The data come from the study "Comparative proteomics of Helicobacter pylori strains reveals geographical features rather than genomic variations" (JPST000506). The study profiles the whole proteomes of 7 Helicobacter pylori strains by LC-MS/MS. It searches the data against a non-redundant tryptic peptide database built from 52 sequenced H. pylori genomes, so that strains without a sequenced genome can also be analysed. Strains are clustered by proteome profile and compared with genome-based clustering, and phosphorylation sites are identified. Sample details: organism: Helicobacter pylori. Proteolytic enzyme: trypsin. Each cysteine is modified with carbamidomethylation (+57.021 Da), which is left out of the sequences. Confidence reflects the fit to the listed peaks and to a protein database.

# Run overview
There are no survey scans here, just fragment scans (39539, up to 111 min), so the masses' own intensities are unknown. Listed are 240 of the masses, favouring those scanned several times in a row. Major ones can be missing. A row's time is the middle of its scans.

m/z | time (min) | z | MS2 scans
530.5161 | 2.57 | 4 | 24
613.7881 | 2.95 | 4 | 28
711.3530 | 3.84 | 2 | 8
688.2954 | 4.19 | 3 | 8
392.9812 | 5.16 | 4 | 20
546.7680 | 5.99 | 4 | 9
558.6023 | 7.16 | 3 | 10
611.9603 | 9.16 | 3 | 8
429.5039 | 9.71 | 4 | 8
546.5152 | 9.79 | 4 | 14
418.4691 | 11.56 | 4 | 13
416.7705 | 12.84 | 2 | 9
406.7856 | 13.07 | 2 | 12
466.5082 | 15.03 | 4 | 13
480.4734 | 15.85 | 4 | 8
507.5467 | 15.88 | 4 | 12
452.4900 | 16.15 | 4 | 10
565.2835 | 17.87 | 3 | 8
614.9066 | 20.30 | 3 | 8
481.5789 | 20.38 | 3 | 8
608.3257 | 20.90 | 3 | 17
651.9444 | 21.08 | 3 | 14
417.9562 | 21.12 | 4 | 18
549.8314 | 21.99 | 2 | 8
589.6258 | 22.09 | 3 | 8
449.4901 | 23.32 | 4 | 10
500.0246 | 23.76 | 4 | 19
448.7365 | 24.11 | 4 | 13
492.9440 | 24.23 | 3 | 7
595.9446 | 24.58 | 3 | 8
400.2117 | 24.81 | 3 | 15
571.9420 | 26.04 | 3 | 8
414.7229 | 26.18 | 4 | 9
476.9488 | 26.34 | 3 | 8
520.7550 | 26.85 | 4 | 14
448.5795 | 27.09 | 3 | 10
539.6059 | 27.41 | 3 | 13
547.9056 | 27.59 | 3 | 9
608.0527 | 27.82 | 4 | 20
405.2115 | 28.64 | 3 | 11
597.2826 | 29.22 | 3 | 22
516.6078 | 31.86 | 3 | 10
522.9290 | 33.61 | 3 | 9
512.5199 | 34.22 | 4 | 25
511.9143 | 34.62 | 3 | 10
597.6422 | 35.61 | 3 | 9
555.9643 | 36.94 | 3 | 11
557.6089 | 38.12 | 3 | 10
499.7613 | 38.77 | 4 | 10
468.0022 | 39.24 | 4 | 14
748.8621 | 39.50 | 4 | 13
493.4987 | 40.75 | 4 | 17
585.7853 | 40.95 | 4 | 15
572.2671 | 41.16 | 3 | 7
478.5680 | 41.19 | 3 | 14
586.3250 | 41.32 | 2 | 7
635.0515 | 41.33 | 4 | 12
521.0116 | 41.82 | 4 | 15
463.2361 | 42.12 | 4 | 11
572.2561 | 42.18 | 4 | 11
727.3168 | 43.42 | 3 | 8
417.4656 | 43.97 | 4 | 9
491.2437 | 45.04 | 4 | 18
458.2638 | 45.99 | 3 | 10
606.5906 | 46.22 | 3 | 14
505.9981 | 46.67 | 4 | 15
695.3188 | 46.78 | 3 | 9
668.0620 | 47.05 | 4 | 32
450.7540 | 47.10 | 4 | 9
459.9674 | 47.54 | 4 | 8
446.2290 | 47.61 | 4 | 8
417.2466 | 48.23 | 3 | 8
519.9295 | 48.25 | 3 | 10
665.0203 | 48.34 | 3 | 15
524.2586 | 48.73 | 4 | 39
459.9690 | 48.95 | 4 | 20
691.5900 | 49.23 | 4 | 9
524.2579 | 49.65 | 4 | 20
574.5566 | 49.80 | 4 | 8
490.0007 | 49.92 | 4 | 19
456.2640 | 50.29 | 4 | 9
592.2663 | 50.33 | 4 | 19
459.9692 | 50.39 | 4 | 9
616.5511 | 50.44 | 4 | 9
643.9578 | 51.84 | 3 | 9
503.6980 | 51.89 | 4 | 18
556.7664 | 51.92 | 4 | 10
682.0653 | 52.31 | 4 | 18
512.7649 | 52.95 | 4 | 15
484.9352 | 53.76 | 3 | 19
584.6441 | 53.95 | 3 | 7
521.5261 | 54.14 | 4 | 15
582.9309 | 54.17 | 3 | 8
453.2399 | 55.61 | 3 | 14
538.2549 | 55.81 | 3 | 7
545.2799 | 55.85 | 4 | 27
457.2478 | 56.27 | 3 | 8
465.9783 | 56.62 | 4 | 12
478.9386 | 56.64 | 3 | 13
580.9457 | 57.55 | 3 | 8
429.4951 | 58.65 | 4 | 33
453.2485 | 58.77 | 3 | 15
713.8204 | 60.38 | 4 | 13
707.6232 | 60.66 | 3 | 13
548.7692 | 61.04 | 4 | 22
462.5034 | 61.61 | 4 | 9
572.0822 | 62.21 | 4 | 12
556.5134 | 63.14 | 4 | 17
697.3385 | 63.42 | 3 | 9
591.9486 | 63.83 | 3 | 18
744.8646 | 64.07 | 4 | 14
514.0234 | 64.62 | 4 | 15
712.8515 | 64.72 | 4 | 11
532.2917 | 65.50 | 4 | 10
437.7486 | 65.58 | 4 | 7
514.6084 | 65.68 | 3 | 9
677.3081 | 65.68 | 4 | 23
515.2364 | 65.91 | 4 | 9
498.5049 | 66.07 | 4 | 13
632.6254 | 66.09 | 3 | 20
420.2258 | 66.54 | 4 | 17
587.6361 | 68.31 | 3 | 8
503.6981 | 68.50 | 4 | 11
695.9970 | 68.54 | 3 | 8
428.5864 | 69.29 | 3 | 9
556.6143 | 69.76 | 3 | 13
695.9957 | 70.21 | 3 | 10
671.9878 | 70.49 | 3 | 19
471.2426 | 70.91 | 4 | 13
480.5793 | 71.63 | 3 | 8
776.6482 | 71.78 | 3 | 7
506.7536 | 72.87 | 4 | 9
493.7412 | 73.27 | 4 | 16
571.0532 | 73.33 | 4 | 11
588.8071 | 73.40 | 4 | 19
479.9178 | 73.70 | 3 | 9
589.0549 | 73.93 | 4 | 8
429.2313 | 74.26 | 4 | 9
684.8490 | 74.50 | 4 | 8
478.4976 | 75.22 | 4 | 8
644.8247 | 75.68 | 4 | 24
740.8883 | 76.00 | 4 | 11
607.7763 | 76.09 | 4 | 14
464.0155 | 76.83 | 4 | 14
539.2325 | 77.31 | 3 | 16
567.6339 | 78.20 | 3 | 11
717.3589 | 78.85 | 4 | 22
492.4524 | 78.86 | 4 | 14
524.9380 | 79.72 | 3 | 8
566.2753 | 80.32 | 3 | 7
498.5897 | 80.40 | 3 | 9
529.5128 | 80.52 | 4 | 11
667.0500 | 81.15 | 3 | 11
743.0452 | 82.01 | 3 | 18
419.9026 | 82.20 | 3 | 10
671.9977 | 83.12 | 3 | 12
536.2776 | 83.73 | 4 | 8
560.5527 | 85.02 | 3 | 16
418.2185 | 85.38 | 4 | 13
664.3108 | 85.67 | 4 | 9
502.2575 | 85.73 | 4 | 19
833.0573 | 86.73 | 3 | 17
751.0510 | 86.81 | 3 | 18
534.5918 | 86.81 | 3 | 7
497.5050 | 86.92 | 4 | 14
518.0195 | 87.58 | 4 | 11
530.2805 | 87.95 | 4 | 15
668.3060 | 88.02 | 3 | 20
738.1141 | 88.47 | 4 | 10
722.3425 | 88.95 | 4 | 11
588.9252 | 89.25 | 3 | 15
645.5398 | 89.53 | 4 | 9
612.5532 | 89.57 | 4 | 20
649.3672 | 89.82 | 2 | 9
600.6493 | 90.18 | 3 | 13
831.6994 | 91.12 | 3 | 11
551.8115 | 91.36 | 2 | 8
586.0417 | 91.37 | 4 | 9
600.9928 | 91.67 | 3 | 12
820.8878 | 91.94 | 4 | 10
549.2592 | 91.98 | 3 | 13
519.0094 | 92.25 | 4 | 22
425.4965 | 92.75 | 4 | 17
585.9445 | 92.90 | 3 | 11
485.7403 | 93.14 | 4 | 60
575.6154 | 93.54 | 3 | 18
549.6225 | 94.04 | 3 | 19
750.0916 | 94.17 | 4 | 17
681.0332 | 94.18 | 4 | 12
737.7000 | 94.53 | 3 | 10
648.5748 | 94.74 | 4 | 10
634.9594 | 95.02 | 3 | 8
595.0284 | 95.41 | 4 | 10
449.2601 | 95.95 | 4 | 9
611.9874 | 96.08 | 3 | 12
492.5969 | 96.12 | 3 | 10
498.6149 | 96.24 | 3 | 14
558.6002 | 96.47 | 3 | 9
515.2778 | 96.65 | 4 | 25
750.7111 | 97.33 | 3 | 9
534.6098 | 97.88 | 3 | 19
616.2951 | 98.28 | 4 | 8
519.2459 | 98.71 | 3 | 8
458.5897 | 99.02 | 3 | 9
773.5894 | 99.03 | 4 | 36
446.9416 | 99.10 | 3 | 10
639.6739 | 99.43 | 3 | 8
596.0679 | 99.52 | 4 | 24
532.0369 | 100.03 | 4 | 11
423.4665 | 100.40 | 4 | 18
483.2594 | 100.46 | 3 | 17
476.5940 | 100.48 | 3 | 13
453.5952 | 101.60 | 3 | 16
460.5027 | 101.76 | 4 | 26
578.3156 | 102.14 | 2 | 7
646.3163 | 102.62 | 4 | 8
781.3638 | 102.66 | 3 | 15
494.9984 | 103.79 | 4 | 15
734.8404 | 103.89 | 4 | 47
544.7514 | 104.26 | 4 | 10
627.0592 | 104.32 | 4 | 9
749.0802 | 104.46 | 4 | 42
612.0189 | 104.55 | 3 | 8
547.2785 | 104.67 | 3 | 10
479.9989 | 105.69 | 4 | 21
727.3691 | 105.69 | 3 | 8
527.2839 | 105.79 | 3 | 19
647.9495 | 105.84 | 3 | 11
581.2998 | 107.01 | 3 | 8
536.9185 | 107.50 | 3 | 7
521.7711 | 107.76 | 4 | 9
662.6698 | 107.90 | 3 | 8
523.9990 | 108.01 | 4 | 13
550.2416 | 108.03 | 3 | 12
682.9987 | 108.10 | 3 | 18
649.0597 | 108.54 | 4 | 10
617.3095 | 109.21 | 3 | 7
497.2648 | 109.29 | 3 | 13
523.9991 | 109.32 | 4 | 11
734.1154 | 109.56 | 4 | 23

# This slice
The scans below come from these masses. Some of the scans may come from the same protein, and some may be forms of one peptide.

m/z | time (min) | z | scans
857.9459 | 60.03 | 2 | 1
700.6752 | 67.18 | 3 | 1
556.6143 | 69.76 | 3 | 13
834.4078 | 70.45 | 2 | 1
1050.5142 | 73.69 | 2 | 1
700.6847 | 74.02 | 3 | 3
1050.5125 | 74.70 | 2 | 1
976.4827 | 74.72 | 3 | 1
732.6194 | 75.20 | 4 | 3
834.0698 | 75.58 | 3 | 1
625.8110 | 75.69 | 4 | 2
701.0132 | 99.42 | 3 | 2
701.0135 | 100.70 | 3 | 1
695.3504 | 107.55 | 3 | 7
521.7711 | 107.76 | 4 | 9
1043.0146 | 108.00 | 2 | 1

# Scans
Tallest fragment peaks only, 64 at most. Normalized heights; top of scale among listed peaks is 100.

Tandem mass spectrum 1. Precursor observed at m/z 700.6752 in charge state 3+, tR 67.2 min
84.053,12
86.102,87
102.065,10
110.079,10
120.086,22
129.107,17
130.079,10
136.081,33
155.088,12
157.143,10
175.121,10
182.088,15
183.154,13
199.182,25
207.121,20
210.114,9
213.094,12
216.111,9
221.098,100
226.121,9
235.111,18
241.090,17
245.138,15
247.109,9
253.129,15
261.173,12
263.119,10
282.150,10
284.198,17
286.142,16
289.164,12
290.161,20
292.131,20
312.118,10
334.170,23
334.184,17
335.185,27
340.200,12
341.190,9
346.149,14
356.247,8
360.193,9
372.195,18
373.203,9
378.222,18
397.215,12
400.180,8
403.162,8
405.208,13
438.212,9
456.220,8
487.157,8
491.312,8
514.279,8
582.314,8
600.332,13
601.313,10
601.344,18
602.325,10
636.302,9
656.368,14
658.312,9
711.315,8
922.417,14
Assignment: no peptide assigned

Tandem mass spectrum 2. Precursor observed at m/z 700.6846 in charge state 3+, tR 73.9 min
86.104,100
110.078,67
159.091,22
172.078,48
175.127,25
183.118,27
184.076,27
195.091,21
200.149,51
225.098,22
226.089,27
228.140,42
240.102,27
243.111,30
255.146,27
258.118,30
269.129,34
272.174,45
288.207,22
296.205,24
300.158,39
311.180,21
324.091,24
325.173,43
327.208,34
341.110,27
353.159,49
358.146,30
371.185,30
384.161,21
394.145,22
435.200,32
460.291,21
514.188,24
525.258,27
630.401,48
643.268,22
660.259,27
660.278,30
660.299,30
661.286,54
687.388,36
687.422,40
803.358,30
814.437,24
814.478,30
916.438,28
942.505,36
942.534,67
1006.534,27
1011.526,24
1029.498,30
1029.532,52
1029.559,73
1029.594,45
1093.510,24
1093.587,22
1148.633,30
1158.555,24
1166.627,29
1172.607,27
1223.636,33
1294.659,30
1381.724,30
Assignment: NGADALISAGHSGATM[+15.9949]GLATLR (strong)
Protein: Phosphate acyltransferase (plsX, O24993)
Explained peaks:
| m/z | ion |
|---|---|
| 175.127 | y1 |
| 288.207 | y2 |
| 460.291 | y4 |
| 630.401 | y6 |
| 1006.534 | y10 |
| 1093.587 | y11 |
| 172.078 | b2 |
| 243.111 | b3 |
| 358.146 | b4 |
| 814.478 | y8-CH4SO |
| 1029.594 | y11-CH4SO |
| 1166.627 | y12-CH4SO |
| 1381.724 | y15-CH4SO |
| 225.098 | b3-H2O |
| 226.089 | b3-NH3 |
| 341.110 | b4-NH3 |

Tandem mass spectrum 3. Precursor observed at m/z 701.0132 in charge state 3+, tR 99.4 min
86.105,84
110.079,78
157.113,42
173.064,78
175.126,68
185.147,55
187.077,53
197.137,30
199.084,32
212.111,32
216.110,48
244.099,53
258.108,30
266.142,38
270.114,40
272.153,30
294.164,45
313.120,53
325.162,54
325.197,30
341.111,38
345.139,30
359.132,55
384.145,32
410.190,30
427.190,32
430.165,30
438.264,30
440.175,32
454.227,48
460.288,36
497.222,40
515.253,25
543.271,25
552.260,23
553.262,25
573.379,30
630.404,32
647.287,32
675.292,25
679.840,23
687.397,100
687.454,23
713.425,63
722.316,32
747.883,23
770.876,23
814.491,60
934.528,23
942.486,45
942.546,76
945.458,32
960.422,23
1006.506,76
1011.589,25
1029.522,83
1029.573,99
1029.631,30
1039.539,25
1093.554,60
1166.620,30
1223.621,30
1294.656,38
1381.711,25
Relative to scan 2, the neutral mass is about 0.99 Da heavier. Recurring here: scan 2's y1, y4 and y6. Moved by the same mass: scan 2's b2 to 173.064, b3 to 244.099, b4 to 359.132.
Assignment: N[+0.9840]GADALISAGHSGATM[+15.9949]GLATLR (strong)
Protein: Phosphate acyltransferase (plsX, O24993)
Explained peaks:
| m/z | ion |
|---|---|
| 175.126 | y1 |
| 460.288 | y4 |
| 573.379 | y5 |
| 630.404 | y6 |
| 1006.506 | y10 |
| 1093.554 | y11 |
| 679.840 | y14++ |
| 173.064 | b2 |
| 244.099 | b3 |
| 359.132 | b4 |
| 430.165 | b5 |
| 1223.621 | b14 |
| 157.113 | y1-H2O |
| 814.491 | y8-CH4SO |
| 942.546 | y10-CH4SO |
| 1029.573 | y11-CH4SO |
| 770.876 | y16-H2O++ |
| 341.111 | b4-H2O |
| 216.110 | a3 |

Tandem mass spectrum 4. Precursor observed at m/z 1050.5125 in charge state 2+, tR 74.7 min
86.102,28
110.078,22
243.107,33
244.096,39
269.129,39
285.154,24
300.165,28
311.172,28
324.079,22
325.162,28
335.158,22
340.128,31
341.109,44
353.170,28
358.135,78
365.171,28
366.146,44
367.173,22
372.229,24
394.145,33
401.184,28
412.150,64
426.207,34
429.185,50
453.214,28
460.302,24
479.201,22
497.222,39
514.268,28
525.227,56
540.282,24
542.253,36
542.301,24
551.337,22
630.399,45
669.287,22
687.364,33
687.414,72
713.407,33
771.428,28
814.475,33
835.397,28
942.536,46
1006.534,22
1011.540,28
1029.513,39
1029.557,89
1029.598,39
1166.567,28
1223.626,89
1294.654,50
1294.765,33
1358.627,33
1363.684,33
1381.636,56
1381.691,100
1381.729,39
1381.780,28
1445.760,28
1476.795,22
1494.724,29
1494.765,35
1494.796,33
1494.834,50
The same neutral mass as scan 2, in a different charge state. Shared peaks include scan 2's b3, y4, y6 and y10.
Assignment: NGADALISAGHSGATM[+15.9949]GLATLR (strong)
Protein: Phosphate acyltransferase (plsX, O24993)
Explained peaks:
| m/z | ion |
|---|---|
| 460.302 | y4 |
| 630.399 | y6 |
| 1006.534 | y10 |
| 1445.760 | y15 |
| 243.107 | b3 |
| 358.135 | b4 |
| 429.185 | b5 |
| 542.253 | b6 |
| 372.229 | y3-NH3 |
| 814.475 | y8-CH4SO |
| 942.536 | y10-CH4SO |
| 1381.729 | y15-CH4SO |
| 1494.796 | y16-CH4SO |
| 340.128 | b4-H2O |
| 341.109 | b4-NH3 |
| 412.150 | b5-NH3 |
| 525.227 | b6-NH3 |
| 401.184 | a5 |
| 514.268 | a6 |
| 244.096 | internal GAD |

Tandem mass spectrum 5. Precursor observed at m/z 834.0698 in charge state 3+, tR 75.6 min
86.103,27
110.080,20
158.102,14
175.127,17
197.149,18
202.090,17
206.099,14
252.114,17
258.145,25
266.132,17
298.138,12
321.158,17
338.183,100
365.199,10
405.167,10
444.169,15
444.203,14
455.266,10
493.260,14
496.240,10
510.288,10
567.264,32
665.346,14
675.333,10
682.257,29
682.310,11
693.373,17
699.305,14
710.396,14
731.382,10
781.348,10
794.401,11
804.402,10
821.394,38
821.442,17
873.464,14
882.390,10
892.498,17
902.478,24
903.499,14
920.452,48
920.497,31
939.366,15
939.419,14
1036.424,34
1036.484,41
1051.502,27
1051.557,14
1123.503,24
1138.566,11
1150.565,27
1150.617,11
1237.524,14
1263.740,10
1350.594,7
Assignment: SGLALNHQVMVLNSPGTVDNDYR (very strong)
Protein: Deoxyuridine 5'-triphosphate nucleotidohydrolase (dut, O25536)
Explained peaks:
| m/z | ion |
|---|---|
| 338.183 | y2 |
| 567.264 | y4 |
| 682.257 | y5 |
| 781.348 | y6 |
| 882.390 | y7 |
| 939.419 | y8 |
| 1036.484 | y9 |
| 1123.503 | y10 |
| 1237.524 | y11 |
| 1350.594 | y12 |
| 258.145 | b3 |
| 693.373 | b7 |
| 821.442 | b8 |
| 920.497 | b9 |
| 1051.557 | b10 |
| 1150.617 | b11 |
| 321.158 | y2-NH3 |
| 675.333 | b7-H2O |
| 804.402 | b8-NH3 |
| 902.478 | b9-H2O |
| 903.499 | b9-NH3 |
| 892.498 | a9 |
| 252.114 | internal NH |
| 365.199 | internal LNH |
| 444.169 | internal VDND |
| 493.260 | internal LNHQ |
| 496.240 | internal HQVM |

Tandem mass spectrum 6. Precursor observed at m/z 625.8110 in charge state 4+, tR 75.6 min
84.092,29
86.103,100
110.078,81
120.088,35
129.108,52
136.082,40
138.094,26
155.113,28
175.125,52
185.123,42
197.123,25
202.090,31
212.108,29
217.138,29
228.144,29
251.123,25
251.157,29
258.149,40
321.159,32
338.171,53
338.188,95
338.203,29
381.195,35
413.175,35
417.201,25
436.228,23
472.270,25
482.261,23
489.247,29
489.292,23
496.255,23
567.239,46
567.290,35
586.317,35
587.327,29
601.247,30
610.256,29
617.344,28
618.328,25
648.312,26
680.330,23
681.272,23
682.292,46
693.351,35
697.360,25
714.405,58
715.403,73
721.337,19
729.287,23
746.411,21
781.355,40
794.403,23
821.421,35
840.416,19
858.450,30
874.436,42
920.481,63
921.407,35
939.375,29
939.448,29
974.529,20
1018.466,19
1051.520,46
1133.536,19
Same neutral mass as scan 5, at another charge and at about the same time. Recurring here: that scan's b3, b9, y2 and y6.
Assignment: SGLALNHQVMVLNSPGTVDNDYR (very strong)
Protein: Deoxyuridine 5'-triphosphate nucleotidohydrolase (dut, O25536)
Explained peaks:
| m/z | ion |
|---|---|
| 175.125 | y1 |
| 338.188 | y2 |
| 567.239 | y4 |
| 682.292 | y5 |
| 781.355 | y6 |
| 939.448 | y8 |
| 840.416 | y15++ |
| 258.149 | b3 |
| 693.351 | b7 |
| 821.421 | b8 |
| 920.481 | b9 |
| 1051.520 | b10 |
| 321.159 | y2-NH3 |
| 921.407 | y8-H2O |
| 1018.466 | y9-H2O |
| 610.256 | y11-H2O++ |
| 1133.536 | b11-NH3 |
| 567.290 | b11-NH3++ |
| 436.228 | internal ALNH |

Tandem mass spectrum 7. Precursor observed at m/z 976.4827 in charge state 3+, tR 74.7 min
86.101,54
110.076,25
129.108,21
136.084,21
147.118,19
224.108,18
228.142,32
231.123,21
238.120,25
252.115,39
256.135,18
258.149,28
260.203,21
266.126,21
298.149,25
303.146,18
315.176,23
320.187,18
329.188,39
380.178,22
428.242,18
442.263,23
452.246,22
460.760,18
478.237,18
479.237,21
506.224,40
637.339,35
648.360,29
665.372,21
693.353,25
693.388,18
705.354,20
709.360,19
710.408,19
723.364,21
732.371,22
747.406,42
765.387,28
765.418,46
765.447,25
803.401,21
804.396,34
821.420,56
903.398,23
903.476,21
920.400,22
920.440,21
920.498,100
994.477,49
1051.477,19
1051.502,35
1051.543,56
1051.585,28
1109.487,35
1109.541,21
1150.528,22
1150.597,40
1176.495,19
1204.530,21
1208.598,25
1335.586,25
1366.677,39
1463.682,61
Compared with scan 6, this peptide measures about 427.21 Da heavier. Recurring here: that scan's b3, b7, b8, b9 and b10. Shifted by that mass: that scan's y8 to 1366.677 (y12 here).
Assignment: SGLALNHQVMVLNSPGTVDNDYRGEIK (very strong)
Protein: Deoxyuridine 5'-triphosphate nucleotidohydrolase (dut, O25536)
Explained peaks:
| m/z | ion |
|---|---|
| 147.118 | y1 |
| 260.203 | y2 |
| 765.418 | y6 |
| 994.477 | y8 |
| 1109.541 | y9 |
| 1208.598 | y10 |
| 1366.677 | y12 |
| 1463.682 | y13 |
| 732.371 | y13++ |
| 258.149 | b3 |
| 329.188 | b4 |
| 442.263 | b5 |
| 693.353 | b7 |
| 821.420 | b8 |
| 920.498 | b9 |
| 460.760 | b9++ |
| 1051.543 | b10 |
| 1150.597 | b11 |
| 428.242 | y4-H2O |
| 747.406 | y6-H2O |
| 723.364 | y13-H2O++ |
| 803.401 | b8-H2O |
| 804.396 | b8-NH3 |
| 903.476 | b9-NH3 |
| 452.246 | b9-NH3++ |
| 665.372 | a7 |
| 238.120 | internal PGT-H2O |
| 252.115 | internal NH |
| 256.135 | internal PGT |
| 266.126 | internal HQ |
| 479.237 | internal NHQV |

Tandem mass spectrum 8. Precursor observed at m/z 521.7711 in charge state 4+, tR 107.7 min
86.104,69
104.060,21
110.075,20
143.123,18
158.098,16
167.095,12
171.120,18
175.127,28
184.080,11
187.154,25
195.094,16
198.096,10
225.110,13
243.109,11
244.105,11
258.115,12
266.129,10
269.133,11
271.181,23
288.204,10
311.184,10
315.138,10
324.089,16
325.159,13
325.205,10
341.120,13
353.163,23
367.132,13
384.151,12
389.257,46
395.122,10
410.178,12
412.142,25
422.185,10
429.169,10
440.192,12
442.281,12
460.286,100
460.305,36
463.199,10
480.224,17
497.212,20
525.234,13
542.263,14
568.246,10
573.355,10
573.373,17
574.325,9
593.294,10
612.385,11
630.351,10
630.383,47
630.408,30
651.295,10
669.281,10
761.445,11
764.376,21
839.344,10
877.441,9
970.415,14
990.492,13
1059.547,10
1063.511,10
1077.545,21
Relative to scan 2, the neutral mass is about 15.98 Da lighter. Shared peaks include that scan's b3, y2 and y4.
Assignment: NGADALISAGHSGATMGLATLR (strong)
Protein: Phosphate acyltransferase (plsX, O24993)
Explained peaks:
| m/z | ion |
|---|---|
| 288.204 | y2 |
| 389.257 | y3 |
| 460.286 | y4 |
| 573.373 | y5 |
| 630.383 | y6 |
| 761.445 | y7 |
| 1077.545 | y11 |
| 243.109 | b3 |
| 429.169 | b5 |
| 542.263 | b6 |
| 158.098 | y1-NH3 |
| 271.181 | y2-NH3 |
| 442.281 | y4-H2O |
| 612.385 | y6-H2O |
| 1059.547 | y11-H2O |
| 341.120 | b4-NH3 |
| 412.142 | b5-NH3 |
| 525.234 | b6-NH3 |
| 990.492 | b11-NH3 |
| 266.129 | internal AGH |
| 353.163 | internal SAGH |

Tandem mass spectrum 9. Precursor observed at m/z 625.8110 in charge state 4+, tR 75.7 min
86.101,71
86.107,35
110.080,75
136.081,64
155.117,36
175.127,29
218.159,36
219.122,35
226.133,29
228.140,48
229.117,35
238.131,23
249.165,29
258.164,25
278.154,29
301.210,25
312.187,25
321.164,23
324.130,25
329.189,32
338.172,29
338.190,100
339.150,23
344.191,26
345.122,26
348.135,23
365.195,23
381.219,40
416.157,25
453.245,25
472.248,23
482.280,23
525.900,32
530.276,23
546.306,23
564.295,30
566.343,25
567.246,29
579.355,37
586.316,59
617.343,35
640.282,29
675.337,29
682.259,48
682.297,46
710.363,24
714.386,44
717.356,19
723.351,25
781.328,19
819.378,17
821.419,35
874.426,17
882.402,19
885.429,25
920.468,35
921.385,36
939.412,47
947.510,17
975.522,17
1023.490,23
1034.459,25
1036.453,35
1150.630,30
Same precursor as scan 6 and at about the same time. The peaks in common include scan 6's b8, b9, y2, y4 and y5.
Assignment: SGLALNHQVMVLNSPGTVDNDYR (very strong)
Protein: Deoxyuridine 5'-triphosphate nucleotidohydrolase (dut, O25536)
Explained peaks:
| m/z | ion |
|---|---|
| 338.190 | y2 |
| 567.246 | y4 |
| 682.297 | y5 |
| 781.328 | y6 |
| 882.402 | y7 |
| 939.412 | y8 |
| 1036.453 | y9 |
| 329.189 | b4 |
| 821.419 | b8 |
| 920.468 | b9 |
| 1150.630 | b11 |
| 321.164 | y2-NH3 |
| 921.385 | y8-H2O |
| 675.337 | b7-H2O |
| 365.195 | internal LNH |

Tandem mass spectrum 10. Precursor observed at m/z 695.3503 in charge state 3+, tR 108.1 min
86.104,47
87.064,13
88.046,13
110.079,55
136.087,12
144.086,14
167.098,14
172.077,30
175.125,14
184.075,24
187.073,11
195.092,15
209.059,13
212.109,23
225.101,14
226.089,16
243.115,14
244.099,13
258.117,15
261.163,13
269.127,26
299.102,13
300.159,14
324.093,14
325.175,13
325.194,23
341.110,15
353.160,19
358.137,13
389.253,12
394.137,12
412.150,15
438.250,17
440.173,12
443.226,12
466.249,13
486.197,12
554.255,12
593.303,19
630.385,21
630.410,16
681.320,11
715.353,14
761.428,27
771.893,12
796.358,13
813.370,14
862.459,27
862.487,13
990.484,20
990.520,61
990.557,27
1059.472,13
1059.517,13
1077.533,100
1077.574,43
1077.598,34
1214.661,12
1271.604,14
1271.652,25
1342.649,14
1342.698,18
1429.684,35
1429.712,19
Same neutral mass as scan 8, in a different charge state and at about the same time. Shared peaks include that scan's b3, y3, y6 and y7.
Assignment: NGADALISAGHSGATMGLATLR (very strong)
Protein: Phosphate acyltransferase (plsX, O24993)
Explained peaks:
| m/z | ion |
|---|---|
| 175.125 | y1 |
| 389.253 | y3 |
| 630.385 | y6 |
| 761.428 | y7 |
| 862.487 | y8 |
| 990.557 | y10 |
| 1077.574 | y11 |
| 1214.661 | y12 |
| 1271.652 | y13 |
| 1342.698 | y14 |
| 1429.712 | y15 |
| 715.353 | y15++ |
| 771.893 | y16++ |
| 172.077 | b2 |
| 243.115 | b3 |
| 358.137 | b4 |
| 136.087 | y2-NH3++ |
| 225.101 | b3-H2O |
| 226.089 | b3-NH3 |
| 341.110 | b4-NH3 |
| 412.150 | b5-NH3 |
| 796.358 | b9-NH3 |
| 990.484 | b11-NH3 |
| 1077.533 | b12-NH3 |
| 187.073 | internal AD |
| 195.092 | internal GH |
| 244.099 | internal GAD |
| 300.159 | internal DAL |
| 353.160 | internal SAGH |

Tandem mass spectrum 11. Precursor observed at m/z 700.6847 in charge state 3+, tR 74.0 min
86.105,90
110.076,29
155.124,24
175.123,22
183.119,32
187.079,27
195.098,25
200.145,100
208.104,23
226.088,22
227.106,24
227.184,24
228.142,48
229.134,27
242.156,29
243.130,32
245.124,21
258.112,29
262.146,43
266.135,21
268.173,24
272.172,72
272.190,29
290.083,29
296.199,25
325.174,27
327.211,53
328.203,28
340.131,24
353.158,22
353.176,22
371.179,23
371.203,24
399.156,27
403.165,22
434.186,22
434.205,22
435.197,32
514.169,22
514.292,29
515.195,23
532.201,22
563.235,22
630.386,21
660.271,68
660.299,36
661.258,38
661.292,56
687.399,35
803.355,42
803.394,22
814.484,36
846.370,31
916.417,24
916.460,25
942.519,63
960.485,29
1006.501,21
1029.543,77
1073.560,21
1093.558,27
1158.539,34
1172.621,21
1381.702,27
Relative to scan 3, this peptide measures about 0.99 Da lighter. Shared peaks include that scan's y1, y10 and y11.
Assignment: NGADALISAGHSGATM[+15.9949]GLATLR (weak)
Protein: Phosphate acyltransferase (plsX, O24993), if the peptide is right
Explained peaks:
| m/z | ion |
|---|---|
| 175.123 | y1 |
| 630.386 | y6 |
| 1006.501 | y10 |
| 1093.558 | y11 |
| 814.484 | y8-CH4SO |
| 1381.702 | y15-CH4SO |
| 226.088 | b3-NH3 |
| 340.131 | b4-H2O |

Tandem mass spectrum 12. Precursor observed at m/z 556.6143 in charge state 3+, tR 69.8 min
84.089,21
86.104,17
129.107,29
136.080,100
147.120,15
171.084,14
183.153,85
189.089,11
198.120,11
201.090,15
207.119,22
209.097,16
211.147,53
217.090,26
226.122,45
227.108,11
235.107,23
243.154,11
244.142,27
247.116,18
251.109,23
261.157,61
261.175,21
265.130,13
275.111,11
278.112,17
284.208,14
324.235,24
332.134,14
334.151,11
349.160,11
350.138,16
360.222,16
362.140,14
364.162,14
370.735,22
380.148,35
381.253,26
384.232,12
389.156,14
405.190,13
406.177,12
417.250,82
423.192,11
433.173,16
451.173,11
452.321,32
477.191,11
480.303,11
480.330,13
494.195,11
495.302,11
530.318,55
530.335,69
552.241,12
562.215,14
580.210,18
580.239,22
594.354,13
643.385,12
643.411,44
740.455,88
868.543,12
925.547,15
Assignment: TDYAEYGGAPLLGVNK (very strong)
Protein: Phosphate acyltransferase (plsX, O24993)
Explained peaks:
| m/z | ion |
|---|---|
| 261.157 | y2 |
| 360.222 | y3 |
| 417.250 | y4 |
| 530.335 | y5 |
| 643.411 | y6 |
| 740.455 | y7 |
| 370.735 | y7++ |
| 868.543 | y9 |
| 925.547 | y10 |
| 217.090 | b2 |
| 380.148 | b3 |
| 451.173 | b4 |
| 580.239 | b5 |
| 362.140 | b3-H2O |
| 433.173 | b4-H2O |
| 562.215 | b5-H2O |
| 189.089 | a2 |
| 423.192 | a4 |
| 552.241 | a5 |
| 226.122 | internal GAP |
| 278.112 | internal YGG |
| 324.235 | internal PLL |
| 350.138 | internal DYA |
| 381.253 | internal PLLG |
| 384.232 | internal LGVN |

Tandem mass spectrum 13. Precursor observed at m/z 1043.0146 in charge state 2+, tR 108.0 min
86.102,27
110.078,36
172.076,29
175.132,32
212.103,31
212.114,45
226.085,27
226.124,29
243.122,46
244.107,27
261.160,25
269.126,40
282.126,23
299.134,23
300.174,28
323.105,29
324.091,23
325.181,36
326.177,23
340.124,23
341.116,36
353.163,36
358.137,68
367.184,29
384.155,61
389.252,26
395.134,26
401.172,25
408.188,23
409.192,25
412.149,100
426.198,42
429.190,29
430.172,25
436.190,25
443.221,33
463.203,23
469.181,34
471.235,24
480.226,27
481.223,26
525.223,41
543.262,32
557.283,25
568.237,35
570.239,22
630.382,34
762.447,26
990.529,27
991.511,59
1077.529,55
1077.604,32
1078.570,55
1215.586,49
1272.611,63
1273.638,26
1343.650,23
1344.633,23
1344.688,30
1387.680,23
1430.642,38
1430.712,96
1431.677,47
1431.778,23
Assignment: unassigned

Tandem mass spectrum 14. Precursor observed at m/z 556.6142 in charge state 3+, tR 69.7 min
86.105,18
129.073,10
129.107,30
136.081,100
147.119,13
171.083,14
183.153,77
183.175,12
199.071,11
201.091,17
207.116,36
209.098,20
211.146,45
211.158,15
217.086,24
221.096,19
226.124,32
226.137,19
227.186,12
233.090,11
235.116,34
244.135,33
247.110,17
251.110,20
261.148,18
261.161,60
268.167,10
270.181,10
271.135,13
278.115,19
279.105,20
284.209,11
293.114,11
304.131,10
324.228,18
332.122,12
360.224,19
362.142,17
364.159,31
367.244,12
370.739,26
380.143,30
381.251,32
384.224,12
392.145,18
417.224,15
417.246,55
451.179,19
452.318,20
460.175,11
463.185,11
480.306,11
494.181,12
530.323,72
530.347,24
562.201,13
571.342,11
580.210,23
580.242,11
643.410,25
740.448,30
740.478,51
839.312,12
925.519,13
The same precursor as scan 12 and at about the same time. Shared peaks include scan 12's b3, b4, y2, y3, y4, y5, y6 and y7++.
Assignment: TDYAEYGGAPLLGVNK (very strong)
Protein: Phosphate acyltransferase (plsX, O24993)
Explained peaks:
| m/z | ion |
|---|---|
| 261.161 | y2 |
| 360.224 | y3 |
| 417.246 | y4 |
| 530.323 | y5 |
| 643.410 | y6 |
| 740.478 | y7 |
| 370.739 | y7++ |
| 925.519 | y10 |
| 217.086 | b2 |
| 380.143 | b3 |
| 451.179 | b4 |
| 580.210 | b5 |
| 244.135 | y2-NH3 |
| 199.071 | b2-H2O |
| 362.142 | b3-H2O |
| 562.201 | b5-H2O |
| 839.312 | b8-H2O |
| 270.181 | internal LGV |
| 271.135 | internal GVN |
| 278.115 | internal YGG |
| 324.228 | internal PLL |
| 381.251 | internal PLLG |
| 384.224 | internal LGVN |

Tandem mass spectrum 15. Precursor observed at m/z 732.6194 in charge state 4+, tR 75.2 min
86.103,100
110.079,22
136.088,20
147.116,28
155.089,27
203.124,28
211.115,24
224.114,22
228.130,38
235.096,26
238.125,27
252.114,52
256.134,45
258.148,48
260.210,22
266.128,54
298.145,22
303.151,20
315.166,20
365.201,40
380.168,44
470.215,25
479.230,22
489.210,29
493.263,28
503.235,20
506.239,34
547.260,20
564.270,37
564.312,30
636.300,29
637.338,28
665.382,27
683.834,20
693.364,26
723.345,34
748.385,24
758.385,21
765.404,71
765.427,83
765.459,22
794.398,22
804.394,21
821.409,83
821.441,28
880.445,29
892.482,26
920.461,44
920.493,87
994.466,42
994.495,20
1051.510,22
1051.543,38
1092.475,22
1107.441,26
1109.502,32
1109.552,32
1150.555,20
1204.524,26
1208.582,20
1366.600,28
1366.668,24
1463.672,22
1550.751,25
Same neutral mass as scan 7, in a different charge state and at about the same time. Shared peaks include that scan's b9, b10, y1, y6, y8, y10, y12 and y13.
Assignment: SGLALNHQVMVLNSPGTVDNDYRGEIK (very strong)
Protein: Deoxyuridine 5'-triphosphate nucleotidohydrolase (dut, O25536)
Explained peaks:
| m/z | ion |
|---|---|
| 147.116 | y1 |
| 765.427 | y6 |
| 880.445 | y7 |
| 994.495 | y8 |
| 1109.502 | y9 |
| 1208.582 | y10 |
| 1366.668 | y12 |
| 683.834 | y12++ |
| 1463.672 | y13 |
| 1550.751 | y14 |
| 258.148 | b3 |
| 693.364 | b7 |
| 821.441 | b8 |
| 920.493 | b9 |
| 1051.543 | b10 |
| 748.385 | y6-NH3 |
| 1092.475 | y9-NH3 |
| 723.345 | y13-H2O++ |
| 1109.552 | y20-NH3++ |
| 804.394 | b8-NH3 |
| 665.382 | a7 |
| 256.134 | internal PGT |
| 315.166 | internal LNS |
| 380.168 | internal NHQ |
| 479.230 | internal NHQV |
| 506.239 | internal YRGE |

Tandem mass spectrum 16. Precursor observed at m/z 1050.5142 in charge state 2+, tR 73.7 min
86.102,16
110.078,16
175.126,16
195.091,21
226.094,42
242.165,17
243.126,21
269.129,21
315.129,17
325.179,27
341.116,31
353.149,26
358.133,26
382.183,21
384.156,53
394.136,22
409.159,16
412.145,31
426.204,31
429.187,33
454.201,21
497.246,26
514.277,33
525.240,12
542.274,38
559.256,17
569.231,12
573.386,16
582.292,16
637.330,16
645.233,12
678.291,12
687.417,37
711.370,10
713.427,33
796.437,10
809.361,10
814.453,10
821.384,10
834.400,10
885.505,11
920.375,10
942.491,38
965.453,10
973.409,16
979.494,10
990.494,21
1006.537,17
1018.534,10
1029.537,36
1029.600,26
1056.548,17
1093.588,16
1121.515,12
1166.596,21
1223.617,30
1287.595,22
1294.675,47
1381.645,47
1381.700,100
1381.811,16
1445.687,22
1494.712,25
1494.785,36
The same precursor as scan 4. Recurring here: that scan's b4, b5 and y10.
Assignment: NGADALISAGHSGATM[+15.9949]GLATLR (strong)
Protein: Phosphate acyltransferase (plsX, O24993)
Explained peaks:
| m/z | ion |
|---|---|
| 175.126 | y1 |
| 573.386 | y5 |
| 1006.537 | y10 |
| 1093.588 | y11 |
| 1445.687 | y15 |
| 358.133 | b4 |
| 429.187 | b5 |
| 542.274 | b6 |
| 1029.600 | y11-CH4SO |
| 226.094 | b3-NH3 |
| 341.116 | b4-NH3 |
| 412.145 | b5-NH3 |
| 525.240 | b6-NH3 |
| 637.330 | b7-H2O |
| 990.494 | b11-NH3 |
| 514.277 | a6 |

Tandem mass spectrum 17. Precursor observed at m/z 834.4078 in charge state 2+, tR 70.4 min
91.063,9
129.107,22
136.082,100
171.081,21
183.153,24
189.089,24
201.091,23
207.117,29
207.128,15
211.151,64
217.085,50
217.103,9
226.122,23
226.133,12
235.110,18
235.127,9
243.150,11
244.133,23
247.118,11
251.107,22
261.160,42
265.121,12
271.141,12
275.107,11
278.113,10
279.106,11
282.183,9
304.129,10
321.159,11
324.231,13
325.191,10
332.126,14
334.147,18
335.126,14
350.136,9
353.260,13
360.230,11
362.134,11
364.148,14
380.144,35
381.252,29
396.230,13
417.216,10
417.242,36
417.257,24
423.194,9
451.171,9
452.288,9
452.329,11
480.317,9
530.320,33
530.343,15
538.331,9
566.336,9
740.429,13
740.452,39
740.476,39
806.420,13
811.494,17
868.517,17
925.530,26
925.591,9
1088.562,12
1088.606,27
The same neutral mass as scan 14, in a different charge state. The peaks in common include that scan's b3, b4, y2, y3, y4, y5, y7 and y10.
Assignment: TDYAEYGGAPLLGVNK (very strong)
Protein: Phosphate acyltransferase (plsX, O24993)
Explained peaks:
| m/z | ion |
|---|---|
| 261.160 | y2 |
| 360.230 | y3 |
| 417.242 | y4 |
| 530.320 | y5 |
| 740.476 | y7 |
| 811.494 | y8 |
| 868.517 | y9 |
| 925.530 | y10 |
| 1088.606 | y11 |
| 217.085 | b2 |
| 380.144 | b3 |
| 451.171 | b4 |
| 244.133 | y2-NH3 |
| 362.134 | b3-H2O |
| 189.089 | a2 |
| 226.122 | internal GAP |
| 271.141 | internal GVN |
| 278.113 | internal YGG |
| 282.183 | internal APL |
| 324.231 | internal PLL |
| 350.136 | internal DYA |
| 364.148 | internal YAE |
| 381.252 | internal PLLG |
| 480.317 | internal PLLGV |

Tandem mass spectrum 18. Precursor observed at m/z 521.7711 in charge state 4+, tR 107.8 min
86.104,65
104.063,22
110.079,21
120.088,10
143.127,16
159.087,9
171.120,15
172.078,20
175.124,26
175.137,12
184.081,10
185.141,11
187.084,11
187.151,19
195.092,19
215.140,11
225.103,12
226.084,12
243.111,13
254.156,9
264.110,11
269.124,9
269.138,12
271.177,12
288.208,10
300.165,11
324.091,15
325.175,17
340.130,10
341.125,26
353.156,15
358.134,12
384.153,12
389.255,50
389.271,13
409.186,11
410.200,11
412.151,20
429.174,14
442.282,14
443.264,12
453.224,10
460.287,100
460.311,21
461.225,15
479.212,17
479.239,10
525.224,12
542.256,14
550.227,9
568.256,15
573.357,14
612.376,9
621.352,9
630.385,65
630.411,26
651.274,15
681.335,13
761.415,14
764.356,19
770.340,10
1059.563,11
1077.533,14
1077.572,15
The same precursor as scan 8 and at about the same time. Recurring here: scan 8's b3, b5, b6, y2, y3, y4 and y6.
Assignment: NGADALISAGHSGATMGLATLR (very strong)
Protein: Phosphate acyltransferase (plsX, O24993)
Explained peaks:
| m/z | ion |
|---|---|
| 175.124 | y1 |
| 288.208 | y2 |
| 389.255 | y3 |
| 460.287 | y4 |
| 573.357 | y5 |
| 630.385 | y6 |
| 761.415 | y7 |
| 1077.572 | y11 |
| 172.078 | b2 |
| 243.111 | b3 |
| 358.134 | b4 |
| 429.174 | b5 |
| 542.256 | b6 |
| 271.177 | y2-NH3 |
| 442.282 | y4-H2O |
| 443.264 | y4-NH3 |
| 612.376 | y6-H2O |
| 1059.563 | y11-H2O |
| 225.103 | b3-H2O |
| 226.084 | b3-NH3 |
| 340.130 | b4-H2O |
| 412.151 | b5-NH3 |
| 525.224 | b6-NH3 |
| 1077.533 | b12-NH3 |
| 195.092 | internal GH |
| 215.140 | internal TL |
| 353.156 | internal SAGH |

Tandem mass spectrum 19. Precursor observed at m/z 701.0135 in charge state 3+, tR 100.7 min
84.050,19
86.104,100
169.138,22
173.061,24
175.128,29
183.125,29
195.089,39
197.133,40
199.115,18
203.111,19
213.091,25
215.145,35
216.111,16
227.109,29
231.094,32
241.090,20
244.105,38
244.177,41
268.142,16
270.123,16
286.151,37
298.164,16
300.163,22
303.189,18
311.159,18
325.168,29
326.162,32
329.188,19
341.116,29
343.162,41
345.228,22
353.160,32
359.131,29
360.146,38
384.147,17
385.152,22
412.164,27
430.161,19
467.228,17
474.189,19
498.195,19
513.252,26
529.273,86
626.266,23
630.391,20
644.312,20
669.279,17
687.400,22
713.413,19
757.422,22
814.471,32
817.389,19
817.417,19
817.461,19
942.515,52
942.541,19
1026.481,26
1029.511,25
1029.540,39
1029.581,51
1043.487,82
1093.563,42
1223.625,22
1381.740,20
Same precursor as scan 3. Shared peaks include scan 3's b2, b4, b5, y6 and y11.
Assignment: N[+0.9840]GADALISAGHSGATM[+15.9949]GLATLR (strong)
Protein: Phosphate acyltransferase (plsX, O24993)
Explained peaks:
| m/z | ion |
|---|---|
| 630.391 | y6 |
| 1093.563 | y11 |
| 644.312 | y13++ |
| 173.061 | b2 |
| 359.131 | b4 |
| 430.161 | b5 |
| 814.471 | y8-CH4SO |
| 942.541 | y10-CH4SO |
| 1029.581 | y11-CH4SO |
| 1381.740 | y15-CH4SO |
| 341.116 | b4-H2O |

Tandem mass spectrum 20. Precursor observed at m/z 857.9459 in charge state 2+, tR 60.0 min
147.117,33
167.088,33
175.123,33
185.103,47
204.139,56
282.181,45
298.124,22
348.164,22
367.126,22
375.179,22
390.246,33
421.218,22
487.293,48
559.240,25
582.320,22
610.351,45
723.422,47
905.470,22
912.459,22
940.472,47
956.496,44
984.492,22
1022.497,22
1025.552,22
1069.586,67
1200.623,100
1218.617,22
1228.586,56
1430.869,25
Assignment: GVERPAICTLMPSVGK (strong)
Protein: Phosphate acyltransferase (plsX, O24993)
Explained peaks:
| m/z | ion |
|---|---|
| 147.117 | y1 |
| 204.139 | y2 |
| 390.246 | y4 |
| 487.293 | y5 |
| 610.351 | b6 |
| 723.422 | b7 |
| 984.492 | b9 |
| 1228.586 | b11 |
| 375.179 | internal ICT |

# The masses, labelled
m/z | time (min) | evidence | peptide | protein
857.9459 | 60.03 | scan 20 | GVERPAICTLMPSVGK | plsX
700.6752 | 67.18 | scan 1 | not assigned | -
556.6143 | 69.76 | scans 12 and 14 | TDYAEYGGAPLLGVNK | plsX
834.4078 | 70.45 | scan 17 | TDYAEYGGAPLLGVNK | plsX
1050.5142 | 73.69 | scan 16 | NGADALISAGHSGATM[+15.9949]GLATLR | plsX
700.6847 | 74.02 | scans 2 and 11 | NGADALISAGHSGATM[+15.9949]GLATLR | plsX
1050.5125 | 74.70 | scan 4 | NGADALISAGHSGATM[+15.9949]GLATLR | plsX
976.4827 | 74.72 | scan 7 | SGLALNHQVMVLNSPGTVDNDYRGEIK | dut
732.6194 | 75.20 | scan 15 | SGLALNHQVMVLNSPGTVDNDYRGEIK | dut
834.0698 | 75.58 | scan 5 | SGLALNHQVMVLNSPGTVDNDYR | dut
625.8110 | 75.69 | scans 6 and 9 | SGLALNHQVMVLNSPGTVDNDYR | dut
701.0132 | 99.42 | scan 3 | N[+0.9840]GADALISAGHSGATM[+15.9949]GLATLR | plsX
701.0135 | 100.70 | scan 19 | N[+0.9840]GADALISAGHSGATM[+15.9949]GLATLR | plsX
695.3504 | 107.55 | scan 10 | NGADALISAGHSGATMGLATLR | plsX
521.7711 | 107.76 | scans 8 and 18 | NGADALISAGHSGATMGLATLR | plsX
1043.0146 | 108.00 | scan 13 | not assigned | -

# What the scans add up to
- Scans 2, 3, 4, 8, 10, 12, 14, 16, 17, 18, 19 and 20: 3 peptides of Phosphate acyltransferase (plsX, O24993). These scans cover residues 88-109, 115-130 and 270-285 of its 337 residues. Scan 11 may belong here too.
- Scans 5, 6, 7, 9 and 15: 2 peptides of Deoxyuridine 5'-triphosphate nucleotidohydrolase (dut, O25536). These scans cover residues 63-89 of its 145 residues.